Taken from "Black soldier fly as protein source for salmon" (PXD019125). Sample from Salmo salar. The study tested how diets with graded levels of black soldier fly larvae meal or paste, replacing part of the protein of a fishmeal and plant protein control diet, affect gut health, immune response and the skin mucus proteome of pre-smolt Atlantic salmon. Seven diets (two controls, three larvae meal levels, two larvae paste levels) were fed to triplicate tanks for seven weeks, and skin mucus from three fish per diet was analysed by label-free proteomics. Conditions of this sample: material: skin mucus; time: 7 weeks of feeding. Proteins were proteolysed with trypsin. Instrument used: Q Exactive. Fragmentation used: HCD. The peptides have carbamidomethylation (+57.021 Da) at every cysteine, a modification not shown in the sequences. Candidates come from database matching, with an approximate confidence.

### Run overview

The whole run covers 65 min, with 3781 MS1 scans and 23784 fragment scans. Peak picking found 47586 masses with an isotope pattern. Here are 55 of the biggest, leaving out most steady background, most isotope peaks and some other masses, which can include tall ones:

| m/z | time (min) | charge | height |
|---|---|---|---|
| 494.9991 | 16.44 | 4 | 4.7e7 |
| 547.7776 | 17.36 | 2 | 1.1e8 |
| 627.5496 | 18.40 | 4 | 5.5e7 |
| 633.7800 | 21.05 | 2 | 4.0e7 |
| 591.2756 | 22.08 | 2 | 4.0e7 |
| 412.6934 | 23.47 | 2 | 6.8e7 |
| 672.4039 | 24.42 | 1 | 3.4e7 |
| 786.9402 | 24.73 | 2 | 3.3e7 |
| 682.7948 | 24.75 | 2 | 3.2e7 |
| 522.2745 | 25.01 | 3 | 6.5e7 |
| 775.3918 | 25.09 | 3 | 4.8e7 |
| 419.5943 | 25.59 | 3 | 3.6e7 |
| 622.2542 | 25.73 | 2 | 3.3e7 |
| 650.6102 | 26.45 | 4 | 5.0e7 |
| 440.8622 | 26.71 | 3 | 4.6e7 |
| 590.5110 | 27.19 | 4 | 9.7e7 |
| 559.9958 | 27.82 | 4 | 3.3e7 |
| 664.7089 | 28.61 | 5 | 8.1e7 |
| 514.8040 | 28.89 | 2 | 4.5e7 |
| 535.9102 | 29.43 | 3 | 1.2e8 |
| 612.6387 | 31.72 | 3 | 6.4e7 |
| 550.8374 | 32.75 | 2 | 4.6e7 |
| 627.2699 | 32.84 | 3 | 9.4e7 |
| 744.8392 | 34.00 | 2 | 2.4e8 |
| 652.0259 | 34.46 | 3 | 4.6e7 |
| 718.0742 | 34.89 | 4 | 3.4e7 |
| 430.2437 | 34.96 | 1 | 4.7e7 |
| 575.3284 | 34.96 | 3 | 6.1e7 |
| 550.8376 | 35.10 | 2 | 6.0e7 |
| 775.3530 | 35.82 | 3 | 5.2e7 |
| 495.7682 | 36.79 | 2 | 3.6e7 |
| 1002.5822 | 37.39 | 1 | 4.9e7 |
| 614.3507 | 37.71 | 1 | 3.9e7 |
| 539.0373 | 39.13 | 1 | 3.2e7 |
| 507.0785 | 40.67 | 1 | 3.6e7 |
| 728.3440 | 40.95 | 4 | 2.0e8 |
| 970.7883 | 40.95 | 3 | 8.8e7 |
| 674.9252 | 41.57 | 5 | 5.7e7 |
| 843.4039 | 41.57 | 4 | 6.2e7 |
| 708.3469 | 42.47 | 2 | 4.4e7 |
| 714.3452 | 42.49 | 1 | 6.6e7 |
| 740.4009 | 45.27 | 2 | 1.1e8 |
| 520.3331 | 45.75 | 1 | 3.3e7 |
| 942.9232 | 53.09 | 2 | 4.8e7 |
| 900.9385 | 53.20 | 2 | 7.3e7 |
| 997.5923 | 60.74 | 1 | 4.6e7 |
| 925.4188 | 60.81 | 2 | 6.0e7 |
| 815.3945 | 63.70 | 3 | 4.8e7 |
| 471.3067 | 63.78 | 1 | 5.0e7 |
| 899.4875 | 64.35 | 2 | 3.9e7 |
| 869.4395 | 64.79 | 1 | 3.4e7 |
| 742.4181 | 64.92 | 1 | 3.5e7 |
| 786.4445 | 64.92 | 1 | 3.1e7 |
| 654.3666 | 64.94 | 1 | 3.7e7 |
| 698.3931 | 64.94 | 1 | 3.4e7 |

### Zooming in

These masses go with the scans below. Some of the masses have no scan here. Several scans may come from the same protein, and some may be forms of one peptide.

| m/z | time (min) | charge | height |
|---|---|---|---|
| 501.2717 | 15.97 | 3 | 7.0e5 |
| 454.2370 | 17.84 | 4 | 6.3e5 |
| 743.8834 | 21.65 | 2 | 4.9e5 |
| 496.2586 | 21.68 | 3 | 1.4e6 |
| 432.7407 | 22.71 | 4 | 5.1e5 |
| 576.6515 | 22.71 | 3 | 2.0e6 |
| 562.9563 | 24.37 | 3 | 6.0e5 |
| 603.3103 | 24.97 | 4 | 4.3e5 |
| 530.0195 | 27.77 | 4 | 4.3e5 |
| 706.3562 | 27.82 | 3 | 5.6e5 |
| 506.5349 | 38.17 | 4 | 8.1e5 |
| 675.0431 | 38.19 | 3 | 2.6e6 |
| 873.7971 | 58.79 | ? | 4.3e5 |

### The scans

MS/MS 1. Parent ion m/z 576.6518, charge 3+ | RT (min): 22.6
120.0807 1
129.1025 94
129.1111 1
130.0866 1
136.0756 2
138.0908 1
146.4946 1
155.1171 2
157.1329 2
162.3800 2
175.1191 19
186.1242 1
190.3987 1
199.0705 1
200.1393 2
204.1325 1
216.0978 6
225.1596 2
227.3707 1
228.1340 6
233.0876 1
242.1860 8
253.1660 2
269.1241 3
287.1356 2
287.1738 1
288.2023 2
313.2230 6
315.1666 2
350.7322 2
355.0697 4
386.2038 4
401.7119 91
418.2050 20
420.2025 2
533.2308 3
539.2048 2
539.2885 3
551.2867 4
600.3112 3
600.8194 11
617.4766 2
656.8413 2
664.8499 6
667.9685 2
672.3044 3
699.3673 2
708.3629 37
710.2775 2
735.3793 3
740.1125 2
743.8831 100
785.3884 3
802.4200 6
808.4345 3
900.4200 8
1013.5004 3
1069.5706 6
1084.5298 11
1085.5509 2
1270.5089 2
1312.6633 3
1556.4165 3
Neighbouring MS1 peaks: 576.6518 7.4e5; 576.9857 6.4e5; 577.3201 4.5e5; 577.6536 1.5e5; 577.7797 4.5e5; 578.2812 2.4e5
Proposed sequence: LKASQVAIDIRDNER
Confidence: 99%
Other candidates: none in contention
Protein: Macrophage-capping protein (LOC106598932, A0A1S3QZ97)
Ions assigned:
175.1191	y1
418.2050	y3
533.2308	y4
802.4200	y6
401.7119	y6++
551.2867	y9++
600.8194	y10++
664.8499	y11++
708.3629	y12++
743.8831	y13++
242.1860	b2
313.2230	b3
287.1356	y2-NH3
672.3044	y5-NH3
785.3884	y6-NH3
900.4200	y7-NH3
1013.5004	y8-NH3
1084.5298	y9-NH3
225.1596	b2-NH3
200.1393	int KA
216.0978	int SQ
228.1340	int QV
287.1738	int KAS
315.1666	int SQV
386.2038	int ASQV

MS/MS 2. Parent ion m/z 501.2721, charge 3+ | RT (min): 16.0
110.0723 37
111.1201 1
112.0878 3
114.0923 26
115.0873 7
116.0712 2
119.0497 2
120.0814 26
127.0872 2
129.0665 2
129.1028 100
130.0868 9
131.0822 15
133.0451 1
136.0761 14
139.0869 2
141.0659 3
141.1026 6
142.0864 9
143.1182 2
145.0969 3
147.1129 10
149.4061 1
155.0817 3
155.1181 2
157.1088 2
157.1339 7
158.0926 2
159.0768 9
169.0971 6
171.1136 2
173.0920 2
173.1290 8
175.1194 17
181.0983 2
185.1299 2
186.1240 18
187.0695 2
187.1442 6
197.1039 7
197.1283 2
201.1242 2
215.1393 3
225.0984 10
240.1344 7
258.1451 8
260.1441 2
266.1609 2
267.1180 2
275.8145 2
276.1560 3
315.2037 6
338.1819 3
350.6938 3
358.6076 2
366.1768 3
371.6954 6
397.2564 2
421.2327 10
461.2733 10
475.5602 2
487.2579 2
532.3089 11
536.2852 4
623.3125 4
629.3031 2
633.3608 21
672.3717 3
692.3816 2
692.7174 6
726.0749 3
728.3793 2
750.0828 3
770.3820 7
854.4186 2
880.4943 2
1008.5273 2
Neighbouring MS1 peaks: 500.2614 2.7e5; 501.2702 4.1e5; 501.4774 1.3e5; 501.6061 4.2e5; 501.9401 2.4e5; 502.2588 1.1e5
Proposed sequence: (+42.01)-VSHKEFVTAGKEK
Confidence: 99%
Other candidates: none in contention
Protein: Macrophage-capping protein (LOC106598932, A0A1S3QZ97)
Ions assigned:
147.1129	y1
276.1560	y2
461.2733	y4
532.3089	y5
633.3608	y6
1008.5273	y9
142.0864	b1
366.1768	b3
623.3125	b5
770.3820	b6
129.1028	y1-H2O
130.0868	y1-NH3
258.1451	y2-H2O
114.0923	a1
201.1242	a2
338.1819	a3
110.0723	H immonium
120.0814	F immonium

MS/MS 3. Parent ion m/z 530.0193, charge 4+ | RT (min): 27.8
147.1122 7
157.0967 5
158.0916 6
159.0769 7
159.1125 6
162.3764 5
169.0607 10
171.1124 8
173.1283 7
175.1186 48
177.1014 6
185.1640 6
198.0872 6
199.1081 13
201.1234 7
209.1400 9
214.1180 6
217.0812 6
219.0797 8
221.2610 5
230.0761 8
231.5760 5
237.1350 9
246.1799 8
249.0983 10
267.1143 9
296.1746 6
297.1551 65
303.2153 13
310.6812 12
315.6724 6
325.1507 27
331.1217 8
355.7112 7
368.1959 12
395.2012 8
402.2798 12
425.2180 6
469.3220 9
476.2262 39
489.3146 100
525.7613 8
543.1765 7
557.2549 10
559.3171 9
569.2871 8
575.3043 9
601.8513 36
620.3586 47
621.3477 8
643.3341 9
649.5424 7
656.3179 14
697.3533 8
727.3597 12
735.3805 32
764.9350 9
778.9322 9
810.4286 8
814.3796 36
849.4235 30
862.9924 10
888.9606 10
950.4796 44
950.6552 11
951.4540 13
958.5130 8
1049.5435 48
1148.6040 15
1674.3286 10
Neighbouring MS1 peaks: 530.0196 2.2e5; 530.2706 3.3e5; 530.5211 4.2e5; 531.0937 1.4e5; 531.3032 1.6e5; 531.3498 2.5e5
Proposed sequence: QGGVASGFQHVVTNDMSVKR
Confidence: 99%
Other candidates: none in contention
Protein: Macrophage-capping protein (LOC106598932, A0A1S3QZ97)
Ions assigned:
175.1186	y1
303.2153	y2
402.2798	y3
489.3146	y4
620.3586	y5
310.6812	y5++
735.3805	y6
368.1959	y6++
849.4235	y7
425.2180	y7++
950.4796	y8
1049.5435	y9
1148.6040	y10
643.3341	y11++
169.0607	b2-NH3
325.1507	b4-NH3
395.2012	b5-H2O
814.3796	b9-H2O
951.4540	b10-H2O
476.2262	b10-H2O++
575.3043	b12-H2O++
158.0916	a2
525.7613	p-NH3++++
157.0967	int GV
159.0769	int AS
171.1124	int VA
173.1283	int VT-CO
201.1234	int VT
209.1400	int HV-CO
214.1180	int GGV
219.0797	int MS
230.0761	int ND
237.1350	int HV

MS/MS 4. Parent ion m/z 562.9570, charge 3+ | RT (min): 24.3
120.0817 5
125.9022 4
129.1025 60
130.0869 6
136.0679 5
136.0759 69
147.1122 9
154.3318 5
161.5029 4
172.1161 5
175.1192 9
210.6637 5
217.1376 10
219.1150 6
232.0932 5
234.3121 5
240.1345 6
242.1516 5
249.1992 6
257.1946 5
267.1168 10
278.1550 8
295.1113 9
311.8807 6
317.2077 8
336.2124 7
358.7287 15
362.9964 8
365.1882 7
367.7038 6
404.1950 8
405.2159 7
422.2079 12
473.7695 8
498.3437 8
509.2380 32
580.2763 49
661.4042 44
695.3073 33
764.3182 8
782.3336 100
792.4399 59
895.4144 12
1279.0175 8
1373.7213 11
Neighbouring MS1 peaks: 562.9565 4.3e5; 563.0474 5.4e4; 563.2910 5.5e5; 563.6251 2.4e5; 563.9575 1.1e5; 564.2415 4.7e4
Proposed sequence: KKGALYMISDASGSMK
Confidence: 99%
Other candidates: none in contention
Protein: Macrophage-capping protein (LOC106598932, A0A1S3QZ97)
Ions assigned:
147.1122	y1
278.1550	y2
365.1882	y3
422.2079	y4
509.2380	y5
580.2763	y6
695.3073	y7
782.3336	y8
895.4144	y9
257.1946	b2
129.1025	b2++
498.3437	b5
661.4042	b6
792.4399	b7
130.0869	y1-NH3
404.1950	y4-H2O
764.3182	y8-H2O
232.0932	int SGS
242.1516	int GAL
267.1168	int YM-CO
295.1113	int YM
405.2159	int GALY
136.0759	Y immonium

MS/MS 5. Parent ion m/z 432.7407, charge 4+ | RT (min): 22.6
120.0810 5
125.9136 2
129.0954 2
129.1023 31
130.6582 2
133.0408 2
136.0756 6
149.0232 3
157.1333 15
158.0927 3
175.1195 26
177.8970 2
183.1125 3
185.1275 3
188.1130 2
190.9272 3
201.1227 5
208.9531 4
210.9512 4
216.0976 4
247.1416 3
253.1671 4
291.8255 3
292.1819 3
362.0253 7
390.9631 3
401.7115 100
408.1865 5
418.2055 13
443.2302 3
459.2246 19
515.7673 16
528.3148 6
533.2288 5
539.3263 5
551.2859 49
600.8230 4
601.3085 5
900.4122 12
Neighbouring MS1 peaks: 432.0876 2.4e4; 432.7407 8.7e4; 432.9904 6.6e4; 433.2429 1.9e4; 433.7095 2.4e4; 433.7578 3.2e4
Same neutral mass as scan 1, in a different charge state and at about the same time. Recurring here: that scan's y1, y3, y4, y6++, y9++ and y10++.
Proposed sequence: LKASQVAIDIRDNER
Confidence: 99%
Other candidates: none in contention
Protein: Macrophage-capping protein (LOC106598932, A0A1S3QZ97)
Ions assigned:
175.1195	y1
418.2055	y3
533.2288	y4
401.7115	y6++
459.2246	y7++
515.7673	y8++
551.2859	y9++
600.8230	y10++
528.3148	b5
158.0927	y1-NH3
900.4122	y7-NH3
157.1333	int AI-CO
185.1275	int AI
216.0976	int SQ

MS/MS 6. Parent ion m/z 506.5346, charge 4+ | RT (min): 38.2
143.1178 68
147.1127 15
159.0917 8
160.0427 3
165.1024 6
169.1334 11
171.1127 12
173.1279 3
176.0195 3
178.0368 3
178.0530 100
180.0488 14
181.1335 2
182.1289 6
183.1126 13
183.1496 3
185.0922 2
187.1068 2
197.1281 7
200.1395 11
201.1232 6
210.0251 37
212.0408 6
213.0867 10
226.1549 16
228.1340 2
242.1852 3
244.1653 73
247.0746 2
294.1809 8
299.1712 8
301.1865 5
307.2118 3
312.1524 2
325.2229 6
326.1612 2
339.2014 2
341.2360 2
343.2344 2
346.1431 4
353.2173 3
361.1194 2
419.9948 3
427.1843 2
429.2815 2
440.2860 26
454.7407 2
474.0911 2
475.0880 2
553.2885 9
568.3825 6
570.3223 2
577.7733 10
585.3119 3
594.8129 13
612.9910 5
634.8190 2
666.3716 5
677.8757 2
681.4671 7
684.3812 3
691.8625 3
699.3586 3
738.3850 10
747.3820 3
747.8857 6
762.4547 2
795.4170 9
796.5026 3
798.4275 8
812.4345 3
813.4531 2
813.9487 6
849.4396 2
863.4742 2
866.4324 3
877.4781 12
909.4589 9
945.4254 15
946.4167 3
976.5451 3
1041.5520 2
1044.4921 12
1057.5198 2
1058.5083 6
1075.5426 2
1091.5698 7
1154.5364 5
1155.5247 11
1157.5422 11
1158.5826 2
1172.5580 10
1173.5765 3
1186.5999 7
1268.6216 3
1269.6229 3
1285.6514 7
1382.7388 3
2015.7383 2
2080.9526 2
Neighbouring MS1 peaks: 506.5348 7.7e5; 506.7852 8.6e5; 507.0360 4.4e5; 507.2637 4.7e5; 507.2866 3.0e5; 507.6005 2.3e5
Proposed sequence: GLQVWRIENMDLKPVPK
Confidence: 99%
Other candidates: none in contention
Protein: Macrophage-capping protein (LOC106598932, A0A1S3QZ97)
Ions assigned:
147.1127	y1
244.1653	y2
343.2344	y3
440.2860	y4
568.3825	y5
681.4671	y6
341.2360	y6++
813.4531	y13++
171.1127	b2
299.1712	b3
226.1549	y2-H2O
325.2229	y3-H2O
143.1178	a2
294.1809	int PVP
361.1194	int NMD
585.3119	int WRIE
159.0917	W immonium

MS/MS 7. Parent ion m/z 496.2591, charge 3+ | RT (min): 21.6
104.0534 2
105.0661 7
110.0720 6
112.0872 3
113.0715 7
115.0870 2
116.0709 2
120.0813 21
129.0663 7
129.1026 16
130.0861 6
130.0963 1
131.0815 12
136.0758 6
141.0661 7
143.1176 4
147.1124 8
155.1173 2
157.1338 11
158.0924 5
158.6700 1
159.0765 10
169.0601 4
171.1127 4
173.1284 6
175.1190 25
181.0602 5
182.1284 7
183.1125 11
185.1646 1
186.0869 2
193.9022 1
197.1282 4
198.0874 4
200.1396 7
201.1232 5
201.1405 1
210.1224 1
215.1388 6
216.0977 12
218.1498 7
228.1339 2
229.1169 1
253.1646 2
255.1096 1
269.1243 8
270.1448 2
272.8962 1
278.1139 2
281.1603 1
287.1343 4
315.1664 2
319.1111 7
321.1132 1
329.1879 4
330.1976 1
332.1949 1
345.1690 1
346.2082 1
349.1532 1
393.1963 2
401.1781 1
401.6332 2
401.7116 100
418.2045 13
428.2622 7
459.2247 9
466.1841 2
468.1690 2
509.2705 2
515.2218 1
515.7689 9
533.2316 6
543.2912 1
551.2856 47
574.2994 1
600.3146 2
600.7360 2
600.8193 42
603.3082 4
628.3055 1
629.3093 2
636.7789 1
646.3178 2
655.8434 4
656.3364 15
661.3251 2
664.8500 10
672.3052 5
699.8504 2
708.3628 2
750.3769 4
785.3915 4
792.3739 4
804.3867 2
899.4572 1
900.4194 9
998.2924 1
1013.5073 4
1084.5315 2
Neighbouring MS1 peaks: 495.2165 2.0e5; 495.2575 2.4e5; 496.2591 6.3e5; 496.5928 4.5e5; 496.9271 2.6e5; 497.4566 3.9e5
Compared with scan 1, this peptide measures about 241.18 Da lighter. Recurring here: scan 1's y1, y3, y4, y6++, y9++, y10++, y11++ and y12++.
Proposed sequence: ASQVAIDIRDNER
Confidence: 99%
Other candidates: none in contention
Protein: Macrophage-capping protein (LOC106598932, A0A1S3QZ97)
Ions assigned:
175.1190	y1
418.2045	y3
533.2316	y4
345.1690	y5++
401.7116	y6++
459.2247	y7++
515.7689	y8++
551.2856	y9++
600.8193	y10++
664.8500	y11++
708.3628	y12++
159.0765	b2
287.1343	b3
158.0924	y1-NH3
401.1781	y3-NH3
515.2218	y4-H2O
672.3052	y5-NH3
785.3915	y6-NH3
393.1963	y6-NH3++
900.4194	y7-NH3
1013.5073	y8-NH3
1084.5315	y9-NH3
655.8434	y11-H2O++
656.3364	y11-NH3++
699.8504	y12-NH3++
141.0661	b2-H2O
269.1243	b3-H2O
131.0815	a2
143.1176	int VA-CO
171.1127	int VA
198.0874	int SQ-H2O
200.1396	int QV-CO
201.1232	int ID-CO
216.0977	int SQ
228.1339	int QV
229.1169	int ID
315.1664	int SQV
112.0872	R-NH3 immonium
201.1405	int QV-CO isotope

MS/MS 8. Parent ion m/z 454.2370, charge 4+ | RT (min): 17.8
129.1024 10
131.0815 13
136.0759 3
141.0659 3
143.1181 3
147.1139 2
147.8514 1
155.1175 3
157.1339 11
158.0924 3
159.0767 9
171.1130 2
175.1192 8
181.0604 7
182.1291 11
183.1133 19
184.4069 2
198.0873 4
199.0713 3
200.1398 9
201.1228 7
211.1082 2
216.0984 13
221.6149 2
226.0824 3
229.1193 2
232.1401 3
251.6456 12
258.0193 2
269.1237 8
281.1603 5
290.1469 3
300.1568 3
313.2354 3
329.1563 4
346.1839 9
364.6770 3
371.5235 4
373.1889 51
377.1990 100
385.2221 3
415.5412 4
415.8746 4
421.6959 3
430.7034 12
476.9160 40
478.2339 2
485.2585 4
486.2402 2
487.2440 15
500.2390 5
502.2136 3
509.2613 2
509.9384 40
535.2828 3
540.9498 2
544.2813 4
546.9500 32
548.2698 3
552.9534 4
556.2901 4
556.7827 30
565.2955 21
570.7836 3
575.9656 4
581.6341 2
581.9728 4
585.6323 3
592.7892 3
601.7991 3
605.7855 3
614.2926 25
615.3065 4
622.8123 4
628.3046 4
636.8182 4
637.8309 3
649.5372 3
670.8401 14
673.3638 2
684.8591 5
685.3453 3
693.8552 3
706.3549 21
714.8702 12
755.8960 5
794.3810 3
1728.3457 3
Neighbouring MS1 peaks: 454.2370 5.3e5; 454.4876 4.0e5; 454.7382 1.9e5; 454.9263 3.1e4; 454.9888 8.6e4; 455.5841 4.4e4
Compared with scan 7, the neutral mass is about 327.16 Da heavier. The peaks in common include that scan's b2 and y1. Shifted by that mass, divided by the ion's charge: scan 7's y6++ to 565.2955 (y9++ here), y7++ to 622.8123 (y10++ here), y9++ to 714.8702 (y12++ here).
Proposed sequence: ASQVAIDIRDNERNGR
Confidence: 99%
Other candidates: none in contention
Protein: Macrophage-capping protein (LOC106598932, A0A1S3QZ97)
Ions assigned:
175.1192	y1
232.1401	y2
346.1839	y3
251.6456	y4++
373.1889	y6++
430.7034	y7++
565.2955	y9++
377.1990	y9+++
622.8123	y10++
415.5412	y10+++
714.8702	y12++
476.9160	y12+++
509.9384	y13+++
581.6341	y15+++
159.0767	b2
535.2828	b10++
158.0924	y1-NH3
329.1563	y3-NH3
485.2585	y4-NH3
364.6770	y6-NH3++
421.6959	y7-H2O++
500.2390	y8-NH3++
556.2901	y9-H2O++
556.7827	y9-NH3++
670.8401	y11-NH3++
706.3549	y12-NH3++
755.8960	y13-NH3++
141.0659	b2-H2O
269.1237	b3-H2O
131.0815	a2
143.1181	int VA-CO
171.1130	int VA
198.0873	int SQ-H2O
201.1228	int ID-CO
216.0984	int SQ
229.1193	int ID
300.1568	int AID
385.2221	int DIR
415.8746	y10+++ isotope
581.9728	y15+++ isotope

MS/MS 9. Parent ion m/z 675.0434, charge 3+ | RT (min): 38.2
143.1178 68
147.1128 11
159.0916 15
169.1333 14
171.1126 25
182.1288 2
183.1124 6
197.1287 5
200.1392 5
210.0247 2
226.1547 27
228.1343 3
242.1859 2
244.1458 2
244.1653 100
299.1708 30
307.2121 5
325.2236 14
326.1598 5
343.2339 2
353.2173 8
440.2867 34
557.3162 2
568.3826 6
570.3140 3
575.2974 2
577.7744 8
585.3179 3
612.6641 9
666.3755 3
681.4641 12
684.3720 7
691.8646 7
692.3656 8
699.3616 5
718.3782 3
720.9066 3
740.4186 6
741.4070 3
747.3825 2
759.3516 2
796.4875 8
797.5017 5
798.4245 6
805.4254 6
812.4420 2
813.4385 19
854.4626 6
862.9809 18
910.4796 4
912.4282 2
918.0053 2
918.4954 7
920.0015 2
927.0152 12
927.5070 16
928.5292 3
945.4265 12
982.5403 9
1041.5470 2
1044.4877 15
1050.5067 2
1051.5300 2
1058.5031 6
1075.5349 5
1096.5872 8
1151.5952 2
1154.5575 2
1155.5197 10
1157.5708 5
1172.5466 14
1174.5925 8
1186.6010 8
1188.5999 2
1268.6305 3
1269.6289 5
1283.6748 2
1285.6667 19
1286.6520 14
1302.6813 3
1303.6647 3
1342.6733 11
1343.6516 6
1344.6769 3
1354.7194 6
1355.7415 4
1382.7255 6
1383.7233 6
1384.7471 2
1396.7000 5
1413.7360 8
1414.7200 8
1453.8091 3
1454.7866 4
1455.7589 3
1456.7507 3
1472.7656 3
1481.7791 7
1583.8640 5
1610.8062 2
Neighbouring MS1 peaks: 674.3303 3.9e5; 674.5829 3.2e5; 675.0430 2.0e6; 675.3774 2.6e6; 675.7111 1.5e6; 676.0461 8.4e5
Same neutral mass as scan 6, at another charge and at about the same time. Shared peaks include that scan's b3, y1, y2, y3, y4, y5, y6 and y13++.
Proposed sequence: GLQVWRIENMDLKPVPK
Confidence: 99%
Other candidates: none in contention
Protein: Macrophage-capping protein (LOC106598932, A0A1S3QZ97)
Ions assigned:
147.1128	y1
244.1653	y2
343.2339	y3
440.2867	y4
568.3826	y5
681.4641	y6
796.4875	y7
813.4385	y13++
862.9809	y14++
927.0152	y15++
171.1126	b2
299.1708	b3
740.4186	b6
982.5403	b8
1096.5872	b9
1342.6733	b11
1455.7589	b12
226.1547	y2-H2O
325.2236	y3-H2O
854.4626	y14-NH3++
918.0053	y15-H2O++
918.4954	y15-NH3++
143.1178	a2
169.1333	int PV-CO
197.1287	int PV
200.1392	int QV-CO
228.1343	int QV
242.1859	int LK
570.3140	int QVWR
585.3179	int WRIE
159.0916	W immonium
1456.7507	b12 isotope

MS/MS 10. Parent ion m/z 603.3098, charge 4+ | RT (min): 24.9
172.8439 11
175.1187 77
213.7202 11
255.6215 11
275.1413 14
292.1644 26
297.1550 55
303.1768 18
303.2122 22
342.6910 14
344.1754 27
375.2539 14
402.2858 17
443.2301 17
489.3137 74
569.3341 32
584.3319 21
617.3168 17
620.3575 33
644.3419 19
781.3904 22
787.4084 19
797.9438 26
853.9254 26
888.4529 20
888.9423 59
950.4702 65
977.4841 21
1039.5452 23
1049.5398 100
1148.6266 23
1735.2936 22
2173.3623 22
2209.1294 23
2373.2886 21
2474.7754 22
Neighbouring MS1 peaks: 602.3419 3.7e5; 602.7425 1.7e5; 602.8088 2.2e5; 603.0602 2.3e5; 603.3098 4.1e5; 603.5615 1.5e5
Proposed sequence: YKQGGVASGFQHVVTNDMSVKR at M+2
Confidence: 85%
Other candidates: none in contention
Protein: Macrophage-capping protein (LOC106598932, A0A1S3QZ97)
Ions assigned:
175.1187	y1
303.2122	y2
402.2858	y3
489.3137	y4
620.3575	y5
950.4702	y8
1049.5398	y9
1148.6266	y10
888.4529	y16++
292.1644	b2
275.1413	b2-NH3
344.1754	b7-NH3++
977.4841	b10-H2O

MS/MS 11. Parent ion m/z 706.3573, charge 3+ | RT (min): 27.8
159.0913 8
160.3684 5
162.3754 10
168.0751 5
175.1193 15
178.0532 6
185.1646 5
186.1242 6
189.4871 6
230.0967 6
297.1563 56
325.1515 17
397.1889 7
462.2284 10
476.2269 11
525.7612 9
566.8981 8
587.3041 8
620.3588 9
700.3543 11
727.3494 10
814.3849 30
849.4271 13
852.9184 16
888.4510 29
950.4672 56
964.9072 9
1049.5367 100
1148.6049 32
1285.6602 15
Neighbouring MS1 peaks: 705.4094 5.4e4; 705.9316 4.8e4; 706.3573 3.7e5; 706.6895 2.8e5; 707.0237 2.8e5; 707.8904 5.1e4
Same neutral mass as scan 3, in a different charge state and at about the same time. Shared peaks include scan 3's y1, y5, y7, y8, y9 and y10.
Proposed sequence: QGGVASGFQHVVTNDMSVKR
Confidence: 90%
Other candidates: none in contention
Protein: Macrophage-capping protein (LOC106598932, A0A1S3QZ97)
Ions assigned:
175.1193	y1
620.3588	y5
849.4271	y7
950.4672	y8
1049.5367	y9
1148.6049	y10
1285.6602	y11
852.9184	y15++
888.4510	y16++
168.0751	b2-H2O
325.1515	b4-NH3
814.3849	b9-H2O
476.2269	b10-H2O++
525.7612	b11-H2O++
700.3543	p-H2O+++

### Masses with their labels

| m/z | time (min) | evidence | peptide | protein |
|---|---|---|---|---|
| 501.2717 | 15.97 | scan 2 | (+42.01)-VSHKEFVTAGKEK | Macrophage-capping protein (A0A1S3QZ97) |
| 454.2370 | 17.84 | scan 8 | ASQVAIDIRDNERNGR | Macrophage-capping protein (A0A1S3QZ97) |
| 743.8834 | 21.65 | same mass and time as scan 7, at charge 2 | ASQVAIDIRDNER | Macrophage-capping protein (A0A1S3QZ97) |
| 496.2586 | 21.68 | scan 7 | ASQVAIDIRDNER | Macrophage-capping protein (A0A1S3QZ97) |
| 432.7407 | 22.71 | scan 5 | LKASQVAIDIRDNER | Macrophage-capping protein (A0A1S3QZ97) |
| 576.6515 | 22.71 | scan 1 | LKASQVAIDIRDNER | Macrophage-capping protein (A0A1S3QZ97) |
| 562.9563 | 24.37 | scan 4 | KKGALYMISDASGSMK | Macrophage-capping protein (A0A1S3QZ97) |
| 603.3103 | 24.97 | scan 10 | YKQGGVASGFQHVVTNDMSVKR at M+2 | Macrophage-capping protein (A0A1S3QZ97) |
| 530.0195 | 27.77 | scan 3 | QGGVASGFQHVVTNDMSVKR | Macrophage-capping protein (A0A1S3QZ97) |
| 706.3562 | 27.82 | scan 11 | QGGVASGFQHVVTNDMSVKR | Macrophage-capping protein (A0A1S3QZ97) |
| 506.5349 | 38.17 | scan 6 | GLQVWRIENMDLKPVPK | Macrophage-capping protein (A0A1S3QZ97) |
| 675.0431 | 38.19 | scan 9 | GLQVWRIENMDLKPVPK | Macrophage-capping protein (A0A1S3QZ97) |
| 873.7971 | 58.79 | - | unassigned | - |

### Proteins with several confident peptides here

- Scans 1, 2, 3, 4, 5, 6, 7, 8, 9, 10 and 11: 8 peptides of Macrophage-capping protein (LOC106598932, A0A1S3QZ97). These scans cover residues 2-31, 111-132, 182-199 and 240-255 of its 720 residues.